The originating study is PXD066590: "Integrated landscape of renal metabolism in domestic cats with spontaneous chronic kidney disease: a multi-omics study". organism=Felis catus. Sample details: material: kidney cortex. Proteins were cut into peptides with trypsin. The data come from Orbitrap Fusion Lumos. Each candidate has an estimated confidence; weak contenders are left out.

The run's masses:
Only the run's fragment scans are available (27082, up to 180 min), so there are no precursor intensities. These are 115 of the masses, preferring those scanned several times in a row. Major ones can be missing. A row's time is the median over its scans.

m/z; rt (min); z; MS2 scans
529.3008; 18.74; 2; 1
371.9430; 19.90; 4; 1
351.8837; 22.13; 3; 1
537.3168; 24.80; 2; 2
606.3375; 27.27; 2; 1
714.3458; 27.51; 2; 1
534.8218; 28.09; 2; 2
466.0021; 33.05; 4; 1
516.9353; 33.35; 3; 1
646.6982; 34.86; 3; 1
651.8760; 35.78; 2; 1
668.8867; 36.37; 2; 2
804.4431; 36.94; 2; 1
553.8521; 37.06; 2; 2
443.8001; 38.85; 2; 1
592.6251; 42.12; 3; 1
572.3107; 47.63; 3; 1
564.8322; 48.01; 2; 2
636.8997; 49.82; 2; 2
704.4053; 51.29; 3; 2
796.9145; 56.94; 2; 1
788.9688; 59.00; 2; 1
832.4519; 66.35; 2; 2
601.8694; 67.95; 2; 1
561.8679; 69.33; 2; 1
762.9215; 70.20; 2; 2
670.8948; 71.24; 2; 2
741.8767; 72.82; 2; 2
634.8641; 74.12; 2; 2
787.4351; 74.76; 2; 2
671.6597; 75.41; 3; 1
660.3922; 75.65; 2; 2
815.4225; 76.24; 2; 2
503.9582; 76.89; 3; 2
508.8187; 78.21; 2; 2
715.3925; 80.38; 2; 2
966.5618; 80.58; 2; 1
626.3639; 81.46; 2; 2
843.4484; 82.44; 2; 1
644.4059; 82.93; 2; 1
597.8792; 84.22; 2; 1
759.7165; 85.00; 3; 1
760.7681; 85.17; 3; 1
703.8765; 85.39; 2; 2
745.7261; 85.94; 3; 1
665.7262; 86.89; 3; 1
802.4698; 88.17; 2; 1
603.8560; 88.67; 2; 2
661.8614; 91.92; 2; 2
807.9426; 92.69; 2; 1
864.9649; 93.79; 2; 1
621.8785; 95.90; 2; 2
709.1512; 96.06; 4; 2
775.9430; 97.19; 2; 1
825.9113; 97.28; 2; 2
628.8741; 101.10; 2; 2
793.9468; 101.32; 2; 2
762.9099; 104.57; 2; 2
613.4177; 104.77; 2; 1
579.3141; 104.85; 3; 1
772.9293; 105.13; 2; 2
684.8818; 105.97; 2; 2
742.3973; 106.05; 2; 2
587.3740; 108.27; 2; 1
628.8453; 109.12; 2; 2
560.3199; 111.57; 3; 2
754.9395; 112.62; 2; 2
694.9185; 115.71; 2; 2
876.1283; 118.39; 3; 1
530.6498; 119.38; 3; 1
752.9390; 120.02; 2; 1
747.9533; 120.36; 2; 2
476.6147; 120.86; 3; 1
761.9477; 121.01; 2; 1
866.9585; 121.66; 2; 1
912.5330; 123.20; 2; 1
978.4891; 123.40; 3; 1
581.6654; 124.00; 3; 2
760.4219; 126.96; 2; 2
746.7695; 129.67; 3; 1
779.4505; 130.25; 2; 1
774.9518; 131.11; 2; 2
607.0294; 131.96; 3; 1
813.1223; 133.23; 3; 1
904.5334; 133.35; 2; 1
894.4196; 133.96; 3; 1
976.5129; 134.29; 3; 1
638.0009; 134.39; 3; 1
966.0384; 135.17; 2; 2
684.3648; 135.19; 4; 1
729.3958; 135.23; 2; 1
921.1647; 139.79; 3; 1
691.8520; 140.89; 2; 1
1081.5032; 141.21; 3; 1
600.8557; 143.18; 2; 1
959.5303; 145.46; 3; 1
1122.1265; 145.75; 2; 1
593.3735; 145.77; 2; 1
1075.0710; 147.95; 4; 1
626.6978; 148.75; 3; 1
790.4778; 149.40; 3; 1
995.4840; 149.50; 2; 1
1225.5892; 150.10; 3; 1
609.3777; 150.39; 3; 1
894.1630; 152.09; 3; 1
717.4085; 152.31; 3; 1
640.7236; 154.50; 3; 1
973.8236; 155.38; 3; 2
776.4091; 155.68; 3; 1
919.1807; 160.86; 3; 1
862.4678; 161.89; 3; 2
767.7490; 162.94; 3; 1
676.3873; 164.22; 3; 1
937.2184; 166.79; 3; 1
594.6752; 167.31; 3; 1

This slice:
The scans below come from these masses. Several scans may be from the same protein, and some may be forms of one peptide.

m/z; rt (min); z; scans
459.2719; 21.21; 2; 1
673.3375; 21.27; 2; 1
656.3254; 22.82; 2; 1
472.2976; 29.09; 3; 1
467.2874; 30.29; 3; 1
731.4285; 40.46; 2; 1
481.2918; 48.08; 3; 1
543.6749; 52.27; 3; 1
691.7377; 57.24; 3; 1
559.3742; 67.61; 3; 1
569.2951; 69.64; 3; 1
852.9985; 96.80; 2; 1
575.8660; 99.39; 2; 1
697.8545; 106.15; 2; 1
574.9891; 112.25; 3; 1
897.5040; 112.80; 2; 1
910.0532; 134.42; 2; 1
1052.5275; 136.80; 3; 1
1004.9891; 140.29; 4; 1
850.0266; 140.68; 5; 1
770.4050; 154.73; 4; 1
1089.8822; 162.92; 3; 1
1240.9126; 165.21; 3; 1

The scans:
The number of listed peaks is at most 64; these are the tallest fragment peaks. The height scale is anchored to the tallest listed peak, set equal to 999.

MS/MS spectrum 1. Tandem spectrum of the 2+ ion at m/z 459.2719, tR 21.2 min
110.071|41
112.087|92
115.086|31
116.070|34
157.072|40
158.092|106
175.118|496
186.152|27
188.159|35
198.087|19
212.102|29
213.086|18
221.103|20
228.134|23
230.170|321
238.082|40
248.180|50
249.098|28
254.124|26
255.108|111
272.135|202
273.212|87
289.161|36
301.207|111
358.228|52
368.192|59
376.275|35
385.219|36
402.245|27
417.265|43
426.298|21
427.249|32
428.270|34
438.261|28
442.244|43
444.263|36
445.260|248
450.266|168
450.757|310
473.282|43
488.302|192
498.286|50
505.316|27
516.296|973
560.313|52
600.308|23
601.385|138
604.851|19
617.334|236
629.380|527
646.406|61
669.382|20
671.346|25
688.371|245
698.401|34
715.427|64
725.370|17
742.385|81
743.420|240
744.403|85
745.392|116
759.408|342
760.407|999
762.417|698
Peak assignments: 175.118 -> y1 +R | 289.161 -> y2 +N | 402.245 -> y3 +L | 473.282 -> y4 +A | 560.313 -> y5 +S | 617.334 -> y6 +G | 301.207 -> b1 +[TMT6plex]-A | 358.228 -> b2 +G | 445.260 -> b3 +S | 516.296 -> b4 +A | 629.380 -> b5 +L | 743.420 -> b6 +N | 158.092 -> y1-NH3 | 272.135 -> y2-NH3 | 385.219 -> y3-NH3 | 600.308 -> y6-NH3 | 427.249 -> b3-H2O | 498.286 -> b4-H2O | 273.212 -> a1 | 417.265 -> a3 | 488.302 -> a4 | 601.385 -> a5 | 715.427 -> a6 | 450.266 -> parent-H2O^2 | 450.757 -> parent-NH3^2 | 228.134 -> internal LN | 112.087 -> immonium R-NH3 | 230.170 -> tag ion
Match: [TMT6plex]-AGSALNR
Confidence in the match: very high
Other candidates: n/a
Protein: Aconitate hydratase, mitochondrial (ACO2, A0ABI8ADN6)

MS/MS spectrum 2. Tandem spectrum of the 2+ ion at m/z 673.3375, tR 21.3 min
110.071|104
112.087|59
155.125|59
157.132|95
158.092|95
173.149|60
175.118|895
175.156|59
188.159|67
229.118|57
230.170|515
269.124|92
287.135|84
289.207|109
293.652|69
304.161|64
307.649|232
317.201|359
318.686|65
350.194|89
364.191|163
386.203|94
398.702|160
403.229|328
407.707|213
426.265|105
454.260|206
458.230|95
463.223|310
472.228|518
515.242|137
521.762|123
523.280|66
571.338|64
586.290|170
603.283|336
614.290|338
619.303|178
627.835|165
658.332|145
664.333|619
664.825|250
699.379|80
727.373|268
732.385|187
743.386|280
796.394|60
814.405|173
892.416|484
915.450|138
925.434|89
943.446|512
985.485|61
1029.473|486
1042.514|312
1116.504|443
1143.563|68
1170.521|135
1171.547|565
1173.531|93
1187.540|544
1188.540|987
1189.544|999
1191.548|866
Peak assignments: 175.118 -> y1 +R | 304.161 -> y2 +E | 403.229 -> y3 +V | 619.303 -> y5 +SE | 732.385 -> y6 +I | 892.416 -> y7 +C[Carbamidomethyl] | 1029.473 -> y8 +H | 515.242 -> y8^2 | 317.201 -> b1 +[TMT6plex]-S | 454.260 -> b2 +H | 614.290 -> b3 +C[Carbamidomethyl] | 727.373 -> b4 +I | 364.191 -> b4^2 | 814.405 -> b5 +S | 407.707 -> b5^2 | 943.446 -> b6 +E | 472.228 -> b6^2 | 1042.514 -> b7 +V | 521.762 -> b7^2 | 158.092 -> y1-NH3 | 287.135 -> y2-NH3 | 386.203 -> y3-NH3 | 796.394 -> b5-H2O | 398.702 -> b5-H2O^2 | 925.434 -> b6-H2O | 463.223 -> b6-H2O^2 | 289.207 -> a1 | 426.265 -> a2 | 699.379 -> a4 | 915.450 -> a6 | 664.333 -> parent-H2O^2 | 664.825 -> parent-NH3^2 | 229.118 -> internal EV | 110.071 -> immonium H | 112.087 -> immonium R-NH3 | 230.170 -> tag ion
Match: [TMT6plex]-SHC[Carbamidomethyl]ISEVER
Confidence in the match: very high
Other candidates: n/a
Protein: Albumin (ALB, P49064)

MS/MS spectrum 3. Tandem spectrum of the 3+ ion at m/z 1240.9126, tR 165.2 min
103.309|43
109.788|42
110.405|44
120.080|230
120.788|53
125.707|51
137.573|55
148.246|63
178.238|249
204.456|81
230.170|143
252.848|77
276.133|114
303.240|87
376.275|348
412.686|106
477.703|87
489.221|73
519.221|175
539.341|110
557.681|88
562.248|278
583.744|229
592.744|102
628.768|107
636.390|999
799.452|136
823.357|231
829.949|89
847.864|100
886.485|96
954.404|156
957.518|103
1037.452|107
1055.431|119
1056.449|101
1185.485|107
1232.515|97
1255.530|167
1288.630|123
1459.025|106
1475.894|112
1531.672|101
Peak assignments: 376.275 -> y1 +K[TMT6plex] | 539.341 -> y2 +Y | 636.390 -> y3 +P | 799.452 -> y4 +Y | 886.485 -> y5 +S | 957.518 -> y6 +A | 1288.630 -> y9 +DSE | 562.248 -> b3 +[TMT6plex]-GC[Carbamidomethyl]N[Deamidated] | 823.357 -> b6 +GGF | 954.404 -> b7 +M | 1055.431 -> b8 +T | 1255.530 -> b10 +EA | 1037.452 -> b8-H2O | 276.133 -> internal FQ | 120.080 -> immonium F | 230.170 -> tag ion
Match: [TMT6plex]-GC[Carbamidomethyl]N[Deamidated]GGFMTEAFQYIIDNNGIDSEASYPYK[TMT6plex]
Confidence in the match: high
Other candidates: n/a
Protein: Cathepsin S (CTSS, A0ABI7ZW52)

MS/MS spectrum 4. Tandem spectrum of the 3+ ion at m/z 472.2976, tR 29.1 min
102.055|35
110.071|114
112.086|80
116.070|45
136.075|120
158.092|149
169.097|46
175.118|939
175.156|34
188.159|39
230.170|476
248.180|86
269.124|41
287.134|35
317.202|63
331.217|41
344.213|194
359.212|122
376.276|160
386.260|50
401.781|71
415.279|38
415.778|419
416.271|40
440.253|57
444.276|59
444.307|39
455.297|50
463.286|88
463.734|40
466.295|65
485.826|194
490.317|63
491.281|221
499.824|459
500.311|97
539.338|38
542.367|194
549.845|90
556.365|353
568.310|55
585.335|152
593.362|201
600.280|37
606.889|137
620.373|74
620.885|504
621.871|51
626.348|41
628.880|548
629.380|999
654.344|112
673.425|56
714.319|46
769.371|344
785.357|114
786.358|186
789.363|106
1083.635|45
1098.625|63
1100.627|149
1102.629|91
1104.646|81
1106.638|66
Peak assignments: 175.118 -> y1 +R | 585.335 -> y5 | 500.311 -> y7^2 +GK[TMT6plex] | 549.845 -> y8^2 +V | 317.202 -> b1 +[TMT6plex]-S | 416.271 -> b2 +V | 415.778 -> b4^2 +GK[TMT6plex] | 499.824 -> b6^2 +PA | 556.365 -> b7^2 +L | 620.885 -> b8^2 +E | 158.092 -> y1-NH3 | 287.134 -> y2-NH3 | 568.310 -> y5-NH3 | 463.286 -> y6-NH3^2 | 455.297 -> b5-H2O^2 | 466.295 -> parent-H2O^3 | 102.055 -> immonium E | 112.086 -> immonium R-NH3 | 230.170 -> tag ion
Match: [TMT6plex]-SVGK[TMT6plex]PALER
Confidence in the match: very high
Other candidates: n/a
Protein: Dipeptidyl aminopeptidase III (P3H1, A0ABI8ASH2)

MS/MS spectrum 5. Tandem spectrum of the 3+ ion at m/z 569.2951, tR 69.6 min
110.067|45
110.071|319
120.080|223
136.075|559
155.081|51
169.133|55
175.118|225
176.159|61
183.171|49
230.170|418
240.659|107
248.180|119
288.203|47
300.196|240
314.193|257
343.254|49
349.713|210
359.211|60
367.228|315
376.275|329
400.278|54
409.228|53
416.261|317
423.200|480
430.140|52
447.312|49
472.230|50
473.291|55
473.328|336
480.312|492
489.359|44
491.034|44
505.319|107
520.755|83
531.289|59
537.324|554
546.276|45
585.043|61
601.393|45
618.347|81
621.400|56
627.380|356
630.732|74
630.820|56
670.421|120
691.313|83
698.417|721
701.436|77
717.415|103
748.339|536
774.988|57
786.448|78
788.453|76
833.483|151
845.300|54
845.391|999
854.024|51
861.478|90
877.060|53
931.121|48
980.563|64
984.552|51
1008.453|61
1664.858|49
Peak assignments: 175.118 -> y1 +R | 288.203 -> y2 +I | 416.261 -> y4 +AG | 531.289 -> y5 +D | 691.313 -> y6 +C[Carbamidomethyl] | 748.339 -> y7 +G | 845.391 -> y8 +P | 423.200 -> y8^2 | 1008.453 -> y9 +Y | 367.228 -> b1 +[TMT6plex]-H | 480.312 -> b2 +L | 240.659 -> b2^2 | 627.380 -> b3 +F | 314.193 -> b3^2 | 698.417 -> b4 +A | 349.713 -> b4^2 | 861.478 -> b5 +Y | 670.421 -> a4 | 833.483 -> a5 | 155.081 -> internal PG | 430.140 -> internal PGC[Carbamidomethyl]D | 110.071 -> immonium H | 120.080 -> immonium F | 136.075 -> immonium Y | 230.170 -> tag ion
Match: [TMT6plex]-HLFAYPGC[Carbamidomethyl]DAGIR
Confidence in the match: very high
Other candidates: n/a
Protein: LPS responsive beige-like anchor protein (LRBA, A0ABI7YHW0)

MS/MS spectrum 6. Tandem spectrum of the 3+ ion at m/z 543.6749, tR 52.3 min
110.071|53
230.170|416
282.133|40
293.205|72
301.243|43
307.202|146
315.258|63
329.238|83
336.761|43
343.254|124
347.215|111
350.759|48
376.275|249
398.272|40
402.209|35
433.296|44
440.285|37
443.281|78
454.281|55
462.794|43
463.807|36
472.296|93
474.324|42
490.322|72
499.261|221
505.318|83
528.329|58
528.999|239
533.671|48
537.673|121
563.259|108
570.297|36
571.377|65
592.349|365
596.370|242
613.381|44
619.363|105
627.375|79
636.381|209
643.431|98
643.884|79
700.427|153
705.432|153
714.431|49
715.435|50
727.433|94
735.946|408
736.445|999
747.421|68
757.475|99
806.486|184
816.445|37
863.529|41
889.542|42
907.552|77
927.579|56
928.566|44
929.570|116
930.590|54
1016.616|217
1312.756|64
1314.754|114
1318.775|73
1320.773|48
Peak assignments: 376.275 -> y1 +K[TMT6plex] | 505.318 -> y2 +E | 592.349 -> y3 +S | 705.432 -> y4 +L | 806.486 -> y5 +T | 1016.616 -> y7 +PL | 643.884 -> y9^2 +NR | 343.254 -> b1 +[TMT6plex]-L | 307.202 -> b3^2 +NR | 462.794 -> b6^2 +PLT | 627.375 -> b9^2 +LSE | 596.370 -> b3-NH3 | 347.215 -> b4-NH3^2 | 907.552 -> b6-NH3 | 454.281 -> b6-NH3^2 | 315.258 -> a1 | 537.673 -> parent-H2O^3 | 230.170 -> tag ion
Match: [TMT6plex]-LNRPLTLSEK[TMT6plex]
Confidence in the match: very high
Other candidates: n/a
Protein: Aconitate hydratase, mitochondrial (ACO2, A0ABI8ADN6)

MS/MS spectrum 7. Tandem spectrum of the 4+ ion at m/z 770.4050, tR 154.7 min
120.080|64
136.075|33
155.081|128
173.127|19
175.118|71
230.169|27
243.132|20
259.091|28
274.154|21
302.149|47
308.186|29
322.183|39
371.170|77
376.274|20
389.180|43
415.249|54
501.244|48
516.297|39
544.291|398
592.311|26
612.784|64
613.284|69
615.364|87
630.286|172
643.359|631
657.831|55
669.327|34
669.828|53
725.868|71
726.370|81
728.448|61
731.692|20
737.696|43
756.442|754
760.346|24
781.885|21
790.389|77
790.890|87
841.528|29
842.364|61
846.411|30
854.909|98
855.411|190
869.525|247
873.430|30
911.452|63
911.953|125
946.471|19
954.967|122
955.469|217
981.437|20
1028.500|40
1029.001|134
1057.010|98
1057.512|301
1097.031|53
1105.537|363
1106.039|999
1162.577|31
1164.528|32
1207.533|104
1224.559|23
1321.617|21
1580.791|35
Peak assignments: 175.118 -> y1 +R | 501.244 -> y3 +YY | 630.286 -> y4 +E | 842.364 -> y6 +PD | 1224.559 -> y9 +PER | 612.784 -> y9^2 | 669.327 -> y10^2 +L | 725.868 -> y11^2 +L | 790.389 -> y12^2 +E | 854.909 -> y13^2 +E | 911.452 -> y14^2 +I | 954.967 -> y15^2 +S | 1028.500 -> y16^2 +F | 1057.010 -> y17^2 +G | 1105.537 -> y18^2 +P | 415.249 -> b2 +[TMT6plex]-GQ | 544.291 -> b3 +E | 643.359 -> b4 +V | 756.442 -> b5 +L | 869.525 -> b6 +I | 981.437 -> y7-NH3 | 1207.533 -> y9-NH3 | 1097.031 -> y18-NH3^2 | 516.297 -> a3 | 615.364 -> a4 | 728.448 -> a5 | 841.528 -> a6 | 155.081 -> internal PG | 243.132 -> internal IE | 259.091 -> internal EE | 302.149 -> internal PGF | 389.180 -> internal PGFS | 120.080 -> immonium F | 136.075 -> immonium Y | 230.169 -> tag ion | 613.284 -> y9^2 isotope | 669.828 -> y10^2 isotope | 726.370 -> y11^2 isotope | 790.890 -> y12^2 isotope | 855.411 -> y13^2 isotope | 911.953 -> y14^2 isotope | 955.469 -> y15^2 isotope
Match: [TMT6plex]-GQEVLIPGFSIEELLPERPDEYYR
Confidence in the match: very high
Other candidates: n/a
Protein: Carbonic anhydrase (CA12, A0ABI7ZJ38)

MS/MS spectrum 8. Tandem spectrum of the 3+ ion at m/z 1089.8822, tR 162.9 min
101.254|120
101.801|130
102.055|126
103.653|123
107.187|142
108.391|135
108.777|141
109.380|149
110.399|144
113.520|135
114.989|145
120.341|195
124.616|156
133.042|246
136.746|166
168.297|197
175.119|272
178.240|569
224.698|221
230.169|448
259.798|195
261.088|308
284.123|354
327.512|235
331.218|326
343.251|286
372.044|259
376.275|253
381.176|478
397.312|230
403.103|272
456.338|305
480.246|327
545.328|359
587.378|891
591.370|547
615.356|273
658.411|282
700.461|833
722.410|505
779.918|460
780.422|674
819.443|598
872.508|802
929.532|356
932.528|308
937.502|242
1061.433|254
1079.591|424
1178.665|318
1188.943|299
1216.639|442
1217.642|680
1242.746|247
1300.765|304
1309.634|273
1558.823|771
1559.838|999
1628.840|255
Peak assignments: 175.119 -> y1 +R | 615.356 -> y6 | 819.443 -> y8 +GF | 932.528 -> y9 +I | 1079.591 -> y10 +F | 1178.665 -> y11 +V | 1558.823 -> y15 | 779.918 -> y15^2 | 343.251 -> b1 +[TMT6plex]-I | 456.338 -> b2 +I | 587.378 -> b3 +M | 700.461 -> b4 +I | 872.508 -> b6 +GD | 929.532 -> b7 +G | 1216.639 -> b10 +ATD | 284.123 -> internal PAD | 381.176 -> internal PPAD | 480.246 -> internal PPADV | 102.055 -> immonium E | 133.042 -> immonium C(cam) | 230.169 -> tag ion | 780.422 -> y15^2 isotope | 1217.642 -> b10 isotope | 1559.838 -> y15 isotope
Match: [TMT6plex]-IIMIGDGATDMEAC[Carbamidomethyl]PPADVFIGFGGNVIR as its M+2 isotope
Confidence in the match: very high
Other candidates: n/a
Protein: Phosphoserine phosphatase (PSPH, A0ABI7XMX9)

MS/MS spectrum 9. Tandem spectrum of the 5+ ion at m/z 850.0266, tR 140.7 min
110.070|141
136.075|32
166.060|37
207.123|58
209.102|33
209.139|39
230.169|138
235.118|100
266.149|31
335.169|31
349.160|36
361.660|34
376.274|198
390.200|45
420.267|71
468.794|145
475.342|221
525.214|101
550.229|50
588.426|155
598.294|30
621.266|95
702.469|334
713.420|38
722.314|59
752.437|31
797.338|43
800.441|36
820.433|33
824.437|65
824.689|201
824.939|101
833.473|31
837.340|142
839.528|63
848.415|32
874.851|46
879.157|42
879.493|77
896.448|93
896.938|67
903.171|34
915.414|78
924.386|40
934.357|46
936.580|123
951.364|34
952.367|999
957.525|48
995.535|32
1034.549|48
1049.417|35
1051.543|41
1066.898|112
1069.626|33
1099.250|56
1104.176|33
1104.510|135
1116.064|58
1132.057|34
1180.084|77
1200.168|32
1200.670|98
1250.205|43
Peak assignments: 376.274 -> y1 +K[TMT6plex] | 475.342 -> y2 +V | 588.426 -> y3 +L | 702.469 -> y4 +N | 839.528 -> y5 +H | 420.267 -> y5^2 | 936.580 -> y6 +P | 468.794 -> y6^2 | 752.437 -> y11^2 | 1200.168 -> y16^2 | 800.441 -> y16^3 | 833.473 -> y17^3 +V | 879.157 -> y18^3 +H | 390.200 -> b1 +[TMT6plex]-C[Carbamidomethyl] | 550.229 -> b2 +C[Carbamidomethyl] | 621.266 -> b3 +A | 722.314 -> b4 +T | 837.340 -> b5 +D | 952.367 -> b6 +D | 1049.417 -> b7 +P | 874.851 -> b13^2 | 924.386 -> b14^2 +V | 1104.176 -> b24^3 | 934.357 -> b6-H2O | 207.123 -> internal PH-CO | 209.102 -> internal AH | 235.118 -> internal PH | 266.149 -> internal PPA | 349.160 -> internal PHN | 110.070 -> immonium H | 136.075 -> immonium Y | 230.169 -> tag ion | 879.493 -> y18^3 isotope
Match: [TMT6plex]-C[Carbamidomethyl]C[Carbamidomethyl]ATDDPPAC[Carbamidomethyl]YAHVFDEFK[TMT6plex]PLVEEPHNLVK[TMT6plex]
Confidence in the match: very high
Other candidates: n/a
Protein: Albumin (ALB, P49064)

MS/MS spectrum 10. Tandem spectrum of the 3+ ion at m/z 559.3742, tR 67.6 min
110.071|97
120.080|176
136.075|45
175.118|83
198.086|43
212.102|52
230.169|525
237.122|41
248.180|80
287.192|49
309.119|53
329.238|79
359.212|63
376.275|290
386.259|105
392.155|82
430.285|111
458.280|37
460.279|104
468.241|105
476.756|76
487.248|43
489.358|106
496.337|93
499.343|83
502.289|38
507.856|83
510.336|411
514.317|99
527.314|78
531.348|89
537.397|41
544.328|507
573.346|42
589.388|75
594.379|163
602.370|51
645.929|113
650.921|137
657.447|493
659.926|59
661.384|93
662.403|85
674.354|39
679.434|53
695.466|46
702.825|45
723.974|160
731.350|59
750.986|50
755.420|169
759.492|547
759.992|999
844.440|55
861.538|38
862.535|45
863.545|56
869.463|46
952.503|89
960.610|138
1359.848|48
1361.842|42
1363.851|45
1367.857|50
Peak assignments: 376.275 -> y1 +K[TMT6plex] | 489.358 -> y2 +I | 657.447 -> y4 +PA | 507.856 -> y5^2 +K[TMT6plex] | 589.388 -> y6^2 +Y | 645.929 -> y7^2 +I | 695.466 -> y8^2 +V | 287.192 -> b1 +[TMT6plex]-G | 386.259 -> b2 +V | 499.343 -> b3 +I | 662.403 -> b4 +Y | 510.336 -> b5^2 +K[TMT6plex] | 594.379 -> b7^2 +PA | 650.921 -> b8^2 +I | 136.075 -> immonium Y | 230.169 -> tag ion
Match: [TMT6plex]-GVIYK[TMT6plex]PAIK[TMT6plex]
Confidence in the match: very high
Other candidates: n/a
Protein: Carbonic anhydrase (CA12, A0ABI7ZJ38)

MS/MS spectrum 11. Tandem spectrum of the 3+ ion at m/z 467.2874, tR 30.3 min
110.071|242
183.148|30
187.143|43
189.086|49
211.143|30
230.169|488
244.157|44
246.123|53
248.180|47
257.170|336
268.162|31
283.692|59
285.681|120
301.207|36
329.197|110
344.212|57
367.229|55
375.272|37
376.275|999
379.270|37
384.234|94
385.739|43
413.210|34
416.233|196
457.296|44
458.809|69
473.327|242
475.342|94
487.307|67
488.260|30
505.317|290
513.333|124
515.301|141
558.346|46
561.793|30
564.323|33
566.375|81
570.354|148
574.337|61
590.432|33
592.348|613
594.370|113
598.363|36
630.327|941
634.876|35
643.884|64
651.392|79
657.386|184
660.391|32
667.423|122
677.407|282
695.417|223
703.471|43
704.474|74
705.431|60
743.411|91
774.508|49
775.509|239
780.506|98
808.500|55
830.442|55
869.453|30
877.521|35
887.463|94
Against scan 6, this peptide measures about 229.16 Da lighter. Shared peaks include that scan's y1, y2, y3, y4 and y9^2.
Peak assignments: 376.275 -> y1 +K[TMT6plex] | 505.317 -> y2 +E | 592.348 -> y3 +S | 705.431 -> y4 +L | 643.884 -> y9^2 | 384.234 -> b3 +LNR | 594.370 -> b5 +PL | 695.417 -> b6 +T | 808.500 -> b7 +L | 487.307 -> y2-H2O | 244.157 -> y2-H2O^2 | 574.337 -> y3-H2O | 344.212 -> y4-H2O^2 | 634.876 -> y9-H2O^2 | 677.407 -> b6-H2O | 877.521 -> b8-H2O | 566.375 -> a5 | 667.423 -> a6 | 780.506 -> a7 | 230.169 -> tag ion
Match: LNRPLTLSEK[TMT6plex]
Confidence in the match: very high
Other candidates: n/a
Protein: Aconitate hydratase, mitochondrial (ACO2, A0ABI8ADN6)

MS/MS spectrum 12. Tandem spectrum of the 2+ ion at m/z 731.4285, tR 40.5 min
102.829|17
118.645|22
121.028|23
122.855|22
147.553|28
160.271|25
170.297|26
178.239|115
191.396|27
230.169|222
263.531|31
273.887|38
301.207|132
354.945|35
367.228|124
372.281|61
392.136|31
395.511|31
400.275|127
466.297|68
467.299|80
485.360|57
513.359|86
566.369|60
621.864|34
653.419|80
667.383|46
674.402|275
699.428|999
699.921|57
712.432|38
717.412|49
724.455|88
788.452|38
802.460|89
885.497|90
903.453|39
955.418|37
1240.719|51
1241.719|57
Peak assignments: 674.402 -> y5 | 802.460 -> y7 +GA | 301.207 -> b1 +[TMT6plex]-A | 400.275 -> b2 +V | 513.359 -> b3 +I | 717.412 -> b5 +M[Oxidation]G | 788.452 -> b6 +A | 885.497 -> b7 +P | 653.419 -> b5-CH4SO | 724.455 -> b6-CH4SO | 372.281 -> a2 | 485.360 -> a3 | 699.428 -> parent-CH4SO^2 | 230.169 -> tag ion
Match: [TMT6plex]-AVIM[Oxidation]GAPGSGK[TMT6plex]
Confidence in the match: very high
Other candidates: n/a
Protein: GTP:AMP phosphotransferase AK3, mitochondrial (AK3, A0ABI7WSE2)

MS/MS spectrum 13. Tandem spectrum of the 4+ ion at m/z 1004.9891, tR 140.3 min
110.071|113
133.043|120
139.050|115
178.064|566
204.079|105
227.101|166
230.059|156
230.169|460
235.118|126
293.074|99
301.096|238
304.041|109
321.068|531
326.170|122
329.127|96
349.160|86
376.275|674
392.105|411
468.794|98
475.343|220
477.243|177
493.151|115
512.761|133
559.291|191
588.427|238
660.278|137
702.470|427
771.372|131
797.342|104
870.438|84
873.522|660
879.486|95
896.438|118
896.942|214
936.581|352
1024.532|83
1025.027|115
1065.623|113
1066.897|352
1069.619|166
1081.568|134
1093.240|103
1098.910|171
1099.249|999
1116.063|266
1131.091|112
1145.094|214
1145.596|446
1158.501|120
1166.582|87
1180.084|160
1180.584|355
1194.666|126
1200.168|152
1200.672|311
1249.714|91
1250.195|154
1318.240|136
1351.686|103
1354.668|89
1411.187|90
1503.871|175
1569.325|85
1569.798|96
Relative to scan 9, the neutral mass is about 229.17 Da lighter. Shared peaks include that scan's y1, y2, y3, y4, y6, y6^2 and y16^2. Shifted by that mass: that scan's b2 to 321.068, b3 to 392.105, b4 to 493.151.
Peak assignments: 376.275 -> y1 +K[TMT6plex] | 475.343 -> y2 +V | 588.427 -> y3 +L | 702.470 -> y4 +N | 936.581 -> y6 +PH | 468.794 -> y6^2 | 1065.623 -> y7 +E | 1194.666 -> y8 +E | 1503.871 -> y11 +PLV | 1200.168 -> y16^2 | 1249.714 -> y17^2 +V | 1318.240 -> y18^2 +H | 1098.910 -> y24^3 | 321.068 -> b2 +C[Carbamidomethyl]C[Carbamidomethyl] | 392.105 -> b3 +A | 493.151 -> b4 +T | 133.043 -> a1 | 293.074 -> a2 | 329.127 -> internal PAC[Carbamidomethyl] | 349.160 -> internal PHN | 660.278 -> internal PPAC[Carbamidomethyl]YA | 110.071 -> immonium H | 230.169 -> tag ion | 1200.672 -> y16^2 isotope
Match: C[Carbamidomethyl]C[Carbamidomethyl]ATDDPPAC[Carbamidomethyl]YAHVFDEFK[TMT6plex]PLVEEPHNLVK[TMT6plex]
Confidence in the match: very high
Other candidates: n/a
Protein: Albumin (ALB, P49064)

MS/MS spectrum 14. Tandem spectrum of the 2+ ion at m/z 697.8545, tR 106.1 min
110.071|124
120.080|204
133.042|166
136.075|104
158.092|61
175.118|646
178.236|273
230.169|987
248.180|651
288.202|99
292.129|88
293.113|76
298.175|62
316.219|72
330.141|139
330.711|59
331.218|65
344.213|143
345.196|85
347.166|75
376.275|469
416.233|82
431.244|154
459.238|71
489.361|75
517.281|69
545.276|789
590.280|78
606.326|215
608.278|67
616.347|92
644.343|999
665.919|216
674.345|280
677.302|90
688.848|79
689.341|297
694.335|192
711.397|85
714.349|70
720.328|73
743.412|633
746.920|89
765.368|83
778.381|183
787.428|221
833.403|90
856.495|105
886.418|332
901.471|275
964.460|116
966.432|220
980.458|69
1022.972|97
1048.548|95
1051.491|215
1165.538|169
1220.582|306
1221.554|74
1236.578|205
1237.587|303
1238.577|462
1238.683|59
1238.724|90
Peak assignments: 175.118 -> y1 +R | 347.166 -> y3 +GD | 608.278 -> y5 +NF | 778.381 -> y7 +GL | 964.460 -> y8 +W | 1051.491 -> y9 +S | 344.213 -> b1 +[TMT6plex]-N | 431.244 -> b2 +S | 674.345 -> b4 +WG | 787.428 -> b5 +L | 901.471 -> b6 +N | 1048.548 -> b7 +F | 1220.582 -> b9 +GD | 158.092 -> y1-NH3 | 330.141 -> y3-NH3 | 316.219 -> a1 | 688.848 -> parent-H2O^2 | 689.341 -> parent-NH3^2 | 120.080 -> immonium F | 230.169 -> tag ion
Match: [TMT6plex]-NSWGLNFGDR
Confidence in the match: very high
Other candidates: n/a
Protein: Cathepsin S (CTSS, A0ABI7ZW52)

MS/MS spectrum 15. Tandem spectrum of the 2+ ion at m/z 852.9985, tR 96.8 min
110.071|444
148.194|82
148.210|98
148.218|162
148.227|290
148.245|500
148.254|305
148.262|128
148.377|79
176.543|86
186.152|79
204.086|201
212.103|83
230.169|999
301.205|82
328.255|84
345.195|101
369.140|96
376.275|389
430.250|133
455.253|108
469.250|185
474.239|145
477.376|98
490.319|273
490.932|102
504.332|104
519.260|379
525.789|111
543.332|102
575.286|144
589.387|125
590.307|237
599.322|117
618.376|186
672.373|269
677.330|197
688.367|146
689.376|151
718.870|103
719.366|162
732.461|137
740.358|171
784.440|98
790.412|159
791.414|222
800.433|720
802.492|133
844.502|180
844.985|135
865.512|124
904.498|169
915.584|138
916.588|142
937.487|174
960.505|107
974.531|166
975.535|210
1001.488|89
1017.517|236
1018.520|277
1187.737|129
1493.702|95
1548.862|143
Peak assignments: 376.275 -> y1 +K[TMT6plex] | 504.332 -> y2 +Q | 618.376 -> y3 +N | 802.492 -> y5 +AL | 915.584 -> y6 +L | 519.260 -> b3 +[TMT6plex]-SSD | 677.330 -> b5 +AS | 790.412 -> b6 +L | 974.531 -> b8 +LA | 230.169 -> tag ion | 916.588 -> y6 isotope
Match: [TMT6plex]-SSDASLLALNQK[TMT6plex]
Confidence in the match: very high
Other candidates: n/a
Protein: Plasmalemma vesicle associated protein (PLVAP, A0ABI8A7S7)

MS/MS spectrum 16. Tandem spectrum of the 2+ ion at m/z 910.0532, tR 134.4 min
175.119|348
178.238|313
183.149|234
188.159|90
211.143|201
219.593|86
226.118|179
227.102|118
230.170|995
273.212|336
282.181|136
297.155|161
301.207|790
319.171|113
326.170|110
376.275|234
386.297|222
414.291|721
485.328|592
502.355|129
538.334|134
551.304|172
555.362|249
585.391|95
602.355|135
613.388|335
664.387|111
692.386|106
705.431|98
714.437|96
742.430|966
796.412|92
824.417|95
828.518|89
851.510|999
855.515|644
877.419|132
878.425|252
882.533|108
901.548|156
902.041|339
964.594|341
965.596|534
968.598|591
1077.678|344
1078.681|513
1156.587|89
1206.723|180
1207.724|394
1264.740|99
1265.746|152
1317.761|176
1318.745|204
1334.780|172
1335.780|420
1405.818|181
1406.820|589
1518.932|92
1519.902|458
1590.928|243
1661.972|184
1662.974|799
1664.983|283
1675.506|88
Peak assignments: 175.119 -> y1 +R | 555.362 -> y5 | 851.510 -> y8 +PQA | 964.594 -> y9 +L | 1077.678 -> y10 +I | 1206.723 -> y11 +E | 1334.780 -> y12 +Q | 1405.818 -> y13 +A | 301.207 -> b1 +[TMT6plex]-A | 414.291 -> b2 +L | 485.328 -> b3 +A | 613.388 -> b4 +Q | 742.430 -> b5 +E | 855.515 -> b6 +I | 968.598 -> b7 +L | 1264.740 -> b10 +PQA | 538.334 -> y5-NH3 | 1317.761 -> y12-NH3 | 273.212 -> a1 | 386.297 -> a2 | 585.391 -> a4 | 714.437 -> a5 | 901.548 -> parent-NH3^2 | 183.149 -> internal LP-CO | 211.143 -> internal LP | 226.118 -> internal PQ | 282.181 -> internal API | 297.155 -> internal PQA | 230.170 -> tag ion | 1265.746 -> b10 isotope
Match: [TMT6plex]-ALAQEILPQAPIAVR
Confidence in the match: very high
Other candidates: n/a
Protein: Enoyl-CoA hydratase domain containing 2 (ECHDC2, A0ABI7ZC36)

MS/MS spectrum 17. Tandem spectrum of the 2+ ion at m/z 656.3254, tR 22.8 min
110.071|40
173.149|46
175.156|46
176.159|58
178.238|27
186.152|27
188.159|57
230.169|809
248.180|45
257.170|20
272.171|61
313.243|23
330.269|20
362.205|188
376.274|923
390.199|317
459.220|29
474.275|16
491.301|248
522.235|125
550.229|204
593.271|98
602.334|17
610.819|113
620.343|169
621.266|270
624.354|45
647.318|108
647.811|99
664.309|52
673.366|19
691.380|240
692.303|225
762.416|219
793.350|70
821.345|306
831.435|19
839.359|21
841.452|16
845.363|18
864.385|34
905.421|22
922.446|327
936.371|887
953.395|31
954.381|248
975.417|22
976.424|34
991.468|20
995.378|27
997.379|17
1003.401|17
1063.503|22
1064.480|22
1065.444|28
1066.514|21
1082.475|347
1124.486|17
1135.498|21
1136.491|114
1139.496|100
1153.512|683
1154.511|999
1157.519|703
Peak assignments: 376.274 -> y1 +K[TMT6plex] | 491.301 -> y2 +D | 620.343 -> y3 +E | 691.380 -> y4 +A | 762.416 -> y5 +A | 922.446 -> y6 +C[Carbamidomethyl] | 390.199 -> b1 +[TMT6plex]-C[Carbamidomethyl] | 550.229 -> b2 +C[Carbamidomethyl] | 621.266 -> b3 +A | 692.303 -> b4 +A | 821.345 -> b5 +E | 936.371 -> b6 +D | 474.275 -> y2-NH3 | 602.334 -> y3-H2O | 673.366 -> y4-H2O | 905.421 -> y6-NH3 | 362.205 -> a1 | 522.235 -> a2 | 593.271 -> a3 | 664.309 -> a4 | 793.350 -> a5 | 647.318 -> parent-H2O^2 | 647.811 -> parent-NH3^2 | 230.169 -> tag ion
Match: [TMT6plex]-C[Carbamidomethyl]C[Carbamidomethyl]AAEDK[TMT6plex]
Confidence in the match: very high
Other candidates: n/a
Protein: Albumin (ALB, P49064)

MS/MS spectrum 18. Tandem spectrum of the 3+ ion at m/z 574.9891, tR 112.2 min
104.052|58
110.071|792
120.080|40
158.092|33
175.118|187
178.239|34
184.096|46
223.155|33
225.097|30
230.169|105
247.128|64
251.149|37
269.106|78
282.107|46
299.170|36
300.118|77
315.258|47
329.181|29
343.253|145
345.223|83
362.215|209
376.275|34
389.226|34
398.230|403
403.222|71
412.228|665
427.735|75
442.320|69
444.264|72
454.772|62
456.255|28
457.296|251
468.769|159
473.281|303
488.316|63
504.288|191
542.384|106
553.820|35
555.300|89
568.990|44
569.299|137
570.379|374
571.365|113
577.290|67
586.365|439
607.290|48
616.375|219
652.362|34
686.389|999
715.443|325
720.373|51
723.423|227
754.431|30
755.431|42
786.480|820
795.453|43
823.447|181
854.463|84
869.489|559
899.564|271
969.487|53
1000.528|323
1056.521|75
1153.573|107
Peak assignments: 175.118 -> y1 +R | 345.223 -> y3 +GL | 473.281 -> y4 +Q | 586.365 -> y5 +I | 723.423 -> y6 +H | 362.215 -> y6^2 | 854.463 -> y7 +M | 427.735 -> y7^2 | 969.487 -> y8 +D | 1056.521 -> y9 +S | 1153.573 -> y10 +P | 577.290 -> y10^2 | 343.253 -> b1 +[TMT6plex]-L | 457.296 -> b2 +N | 570.379 -> b3 +L | 869.489 -> b6 +PSD | 1000.528 -> b7 +M | 569.299 -> b8^2 +H | 158.092 -> y1-NH3 | 456.255 -> y4-NH3 | 315.258 -> a1 | 542.384 -> a3 | 223.155 -> internal HI-CO | 251.149 -> internal HI | 269.106 -> internal MH | 282.107 -> internal PSD-H2O | 299.170 -> internal IQG | 300.118 -> internal PSD | 104.052 -> immonium M | 110.071 -> immonium H | 230.169 -> tag ion
Match: [TMT6plex]-LNLPSDMHIQGLR
Confidence in the match: very high
Other candidates: n/a
Protein: Carbonic anhydrase (CA12, A0ABI7ZJ38)

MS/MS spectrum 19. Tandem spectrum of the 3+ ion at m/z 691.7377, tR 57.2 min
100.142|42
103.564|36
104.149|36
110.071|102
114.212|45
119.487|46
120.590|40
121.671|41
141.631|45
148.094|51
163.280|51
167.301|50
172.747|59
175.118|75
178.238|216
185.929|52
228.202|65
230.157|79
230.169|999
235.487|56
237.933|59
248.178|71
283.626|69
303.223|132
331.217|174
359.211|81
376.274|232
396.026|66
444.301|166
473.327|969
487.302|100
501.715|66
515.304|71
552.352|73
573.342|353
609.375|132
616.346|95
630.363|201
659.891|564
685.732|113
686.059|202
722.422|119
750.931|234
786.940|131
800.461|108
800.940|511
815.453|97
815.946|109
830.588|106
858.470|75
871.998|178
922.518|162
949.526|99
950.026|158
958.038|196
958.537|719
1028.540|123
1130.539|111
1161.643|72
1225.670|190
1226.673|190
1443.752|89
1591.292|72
Peak assignments: 376.274 -> y1 +K[TMT6plex] | 473.327 -> y2 +P | 830.588 -> y3 +K[TMT6plex] | 552.352 -> y5^2 +C[Carbamidomethyl]L | 609.375 -> y6^2 +N | 722.422 -> y8^2 +PE | 750.931 -> y9^2 +G | 815.453 -> y10^2 +E | 871.998 -> y11^2 +L | 331.217 -> b1 +[TMT6plex]-T | 444.301 -> b2 +L | 573.342 -> b3 +E | 630.363 -> b4 +G | 1130.539 -> b8 | 800.940 -> b10^2 +LK[TMT6plex] | 303.223 -> a1 | 685.732 -> parent-H2O^3 | 686.059 -> parent-NH3^3 | 230.169 -> tag ion
Match: [TMT6plex]-TLEGPENC[Carbamidomethyl]LK[TMT6plex]PK[TMT6plex]
Confidence in the match: very high
Other candidates: n/a
Protein: LPS responsive beige-like anchor protein (LRBA, A0ABI7YHW0)

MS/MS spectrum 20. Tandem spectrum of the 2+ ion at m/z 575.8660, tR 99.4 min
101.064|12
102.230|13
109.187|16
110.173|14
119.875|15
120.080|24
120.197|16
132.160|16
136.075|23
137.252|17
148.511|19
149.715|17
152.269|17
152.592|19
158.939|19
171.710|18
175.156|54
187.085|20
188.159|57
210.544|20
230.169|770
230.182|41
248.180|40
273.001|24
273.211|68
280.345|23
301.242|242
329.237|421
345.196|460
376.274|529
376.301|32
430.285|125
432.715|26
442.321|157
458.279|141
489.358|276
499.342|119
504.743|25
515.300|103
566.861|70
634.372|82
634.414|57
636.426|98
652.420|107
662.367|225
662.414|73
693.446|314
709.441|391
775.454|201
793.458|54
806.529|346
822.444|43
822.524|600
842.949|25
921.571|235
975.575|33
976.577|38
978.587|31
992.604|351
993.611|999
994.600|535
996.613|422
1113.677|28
Peak assignments: no ion series assigned
Match: none found

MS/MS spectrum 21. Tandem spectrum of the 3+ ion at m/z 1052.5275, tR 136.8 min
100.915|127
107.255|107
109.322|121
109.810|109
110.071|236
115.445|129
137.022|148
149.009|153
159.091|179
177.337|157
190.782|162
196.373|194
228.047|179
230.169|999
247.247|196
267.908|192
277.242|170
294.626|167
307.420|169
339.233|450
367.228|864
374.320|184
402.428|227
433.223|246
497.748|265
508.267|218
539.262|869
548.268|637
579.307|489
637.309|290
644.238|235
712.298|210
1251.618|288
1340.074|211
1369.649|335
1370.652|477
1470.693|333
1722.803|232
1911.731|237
Peak assignments: 508.267 -> y3 +WFR | 637.309 -> y4 +E | 1369.649 -> y10 | 1470.693 -> y11 +T | 367.228 -> b1 +[TMT6plex]-H | 579.307 -> b3 +PN[Deamidated] | 433.223 -> b6^2 +GTQ | 497.748 -> b7^2 +E | 548.268 -> b8^2 +T | 539.262 -> b8-H2O^2 | 1251.618 -> b20-NH3^2 | 339.233 -> a1 | 110.071 -> immonium H | 159.091 -> immonium W | 230.169 -> tag ion | 1370.652 -> y10 isotope
Match: [TMT6plex]-HPN[Deamidated]GTQETILLNHTFNETQIEWFR
Confidence in the match: high
Other candidates: n/a
Protein: Aconitate hydratase, mitochondrial (ACO2, A0ABI8ADN6)

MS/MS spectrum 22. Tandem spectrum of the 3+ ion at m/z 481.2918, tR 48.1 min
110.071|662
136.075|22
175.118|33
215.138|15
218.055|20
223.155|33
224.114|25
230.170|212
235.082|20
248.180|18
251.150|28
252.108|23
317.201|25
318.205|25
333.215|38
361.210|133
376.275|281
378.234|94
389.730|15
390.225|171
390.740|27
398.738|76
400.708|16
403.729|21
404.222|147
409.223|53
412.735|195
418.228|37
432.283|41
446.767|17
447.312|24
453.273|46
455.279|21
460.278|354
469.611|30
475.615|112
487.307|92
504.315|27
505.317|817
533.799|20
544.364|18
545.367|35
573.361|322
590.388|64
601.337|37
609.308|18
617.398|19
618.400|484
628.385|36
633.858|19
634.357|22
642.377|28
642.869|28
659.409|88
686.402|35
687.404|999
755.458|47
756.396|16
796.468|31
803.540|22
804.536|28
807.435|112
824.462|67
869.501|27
Peak assignments: 376.275 -> y1 +K[TMT6plex] | 505.317 -> y2 +E | 618.400 -> y3 +L | 755.458 -> y4 +H | 378.234 -> y4^2 | 869.501 -> y5 +N | 361.210 -> b1 +[TMT6plex]-M | 460.278 -> b2 +V | 573.361 -> b3 +I | 687.404 -> b4 +N | 824.462 -> b5 +H | 412.735 -> b5^2 | 533.799 -> b7^2 +LE | 487.307 -> y2-H2O | 807.435 -> b5-NH3 | 403.729 -> b5-H2O^2 | 404.222 -> b5-NH3^2 | 333.215 -> a1 | 432.283 -> a2 | 545.367 -> a3 | 659.409 -> a4 | 796.468 -> a5 | 475.615 -> parent-NH3^3 | 223.155 -> internal HL-CO | 224.114 -> internal NH-CO | 251.150 -> internal HL | 252.108 -> internal NH | 110.071 -> immonium H | 230.170 -> tag ion
Match: [TMT6plex]-MVINHLEK[TMT6plex]
Confidence in the match: very high
Other candidates: n/a
Protein: T-complex protein 1 subunit theta (CCT8, A0ABI7Y1X6)

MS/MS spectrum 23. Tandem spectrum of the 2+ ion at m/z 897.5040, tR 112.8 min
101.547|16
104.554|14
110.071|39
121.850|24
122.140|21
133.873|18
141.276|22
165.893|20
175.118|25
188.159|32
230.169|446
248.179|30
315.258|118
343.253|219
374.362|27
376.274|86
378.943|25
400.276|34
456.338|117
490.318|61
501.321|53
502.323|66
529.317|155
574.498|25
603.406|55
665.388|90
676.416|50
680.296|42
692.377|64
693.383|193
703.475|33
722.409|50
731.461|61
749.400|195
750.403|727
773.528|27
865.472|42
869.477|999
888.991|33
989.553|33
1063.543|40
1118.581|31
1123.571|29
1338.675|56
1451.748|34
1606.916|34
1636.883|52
Peak assignments: 376.274 -> y1 +K[TMT6plex] | 490.318 -> y2 +N | 676.416 -> y4 +SV | 1063.543 -> y7 +EEE | 1338.675 -> y9 +FQ | 1451.748 -> y10 +I | 343.253 -> b1 +[TMT6plex]-L | 456.338 -> b2 +I | 603.406 -> b3 +F | 731.461 -> b4 +Q | 989.553 -> b6 +EE | 1118.581 -> b7 +E | 315.258 -> a1 | 888.991 -> parent-NH3^2 | 230.169 -> tag ion
Match: [TMT6plex]-LIFQEEESVNK[TMT6plex]
Confidence in the match: very high
Other candidates: n/a
Protein: LPS responsive beige-like anchor protein (LRBA, A0ABI7YHW0)

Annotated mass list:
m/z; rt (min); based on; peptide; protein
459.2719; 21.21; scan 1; [TMT6plex]-AGSALNR; ACO2
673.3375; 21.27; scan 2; [TMT6plex]-SHC[Carbamidomethyl]ISEVER; ALB
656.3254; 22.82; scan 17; [TMT6plex]-C[Carbamidomethyl]C[Carbamidomethyl]AAEDK[TMT6plex]; ALB
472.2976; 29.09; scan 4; [TMT6plex]-SVGK[TMT6plex]PALER; P3H1
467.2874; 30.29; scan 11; LNRPLTLSEK[TMT6plex]; ACO2
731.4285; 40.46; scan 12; [TMT6plex]-AVIM[Oxidation]GAPGSGK[TMT6plex]; AK3
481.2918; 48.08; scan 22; [TMT6plex]-MVINHLEK[TMT6plex]; CCT8
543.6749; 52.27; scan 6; [TMT6plex]-LNRPLTLSEK[TMT6plex]; ACO2
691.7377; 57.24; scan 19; [TMT6plex]-TLEGPENC[Carbamidomethyl]LK[TMT6plex]PK[TMT6plex]; LRBA
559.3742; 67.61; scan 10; [TMT6plex]-GVIYK[TMT6plex]PAIK[TMT6plex]; CA12
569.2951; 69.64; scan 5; [TMT6plex]-HLFAYPGC[Carbamidomethyl]DAGIR; LRBA
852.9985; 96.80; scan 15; [TMT6plex]-SSDASLLALNQK[TMT6plex]; PLVAP
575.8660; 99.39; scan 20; unlabelled; -
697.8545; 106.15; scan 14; [TMT6plex]-NSWGLNFGDR; CTSS
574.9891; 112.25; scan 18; [TMT6plex]-LNLPSDMHIQGLR; CA12
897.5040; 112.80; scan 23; [TMT6plex]-LIFQEEESVNK[TMT6plex]; LRBA
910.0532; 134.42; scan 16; [TMT6plex]-ALAQEILPQAPIAVR; ECHDC2
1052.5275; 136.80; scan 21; [TMT6plex]-HPN[Deamidated]GTQETILLNHTFNETQIEWFR; ACO2
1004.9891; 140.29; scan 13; C[Carbamidomethyl]C[Carbamidomethyl]ATDDPPAC[Carbamidomethyl]YAHVFDEFK[TMT6plex]PLVEEPHNLVK[TMT6plex]; ALB
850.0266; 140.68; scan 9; [TMT6plex]-C[Carbamidomethyl]C[Carbamidomethyl]ATDDPPAC[Carbamidomethyl]YAHVFDEFK[TMT6plex]PLVEEPHNLVK[TMT6plex]; ALB
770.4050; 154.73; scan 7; [TMT6plex]-GQEVLIPGFSIEELLPERPDEYYR; CA12
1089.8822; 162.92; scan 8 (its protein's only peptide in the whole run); [TMT6plex]-IIMIGDGATDMEAC[Carbamidomethyl]PPADVFIGFGGNVIR as its M+2 isotope; PSPH (rests on one peptide)
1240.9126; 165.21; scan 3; [TMT6plex]-GC[Carbamidomethyl]N[Deamidated]GGFMTEAFQYIIDNNGIDSEASYPYK[TMT6plex]; CTSS

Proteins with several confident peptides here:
- Scans 1, 6, 11 and 21: 3 peptides of Aconitate hydratase, mitochondrial (ACO2, A0ABI8ADN6). These scans cover residues 66-75 and 751-781 of its 788 residues.
- Scans 2, 9, 13 and 17: 3 peptides of Albumin (ALB, P49064). These scans cover residues 311-319, 384-413 and 582-588 of its 608 residues.
- Scans 3 and 14: 2 peptides of Cathepsin S (CTSS, A0ABI7ZW52). These scans cover residues 129-157 and 248-257 of its 281 residues.
- Scans 5, 19 and 23: 3 peptides of LPS responsive beige-like anchor protein (LRBA, A0ABI7YHW0). These scans cover residues 1150-1160, 2741-2752 and 2821-2833 of its 2871 residues.
- Scans 7, 10 and 18: 3 peptides of Carbonic anhydrase (CA12, A0ABI7ZJ38). These scans cover residues 97-109, 196-219 and 339-347 of its 354 residues.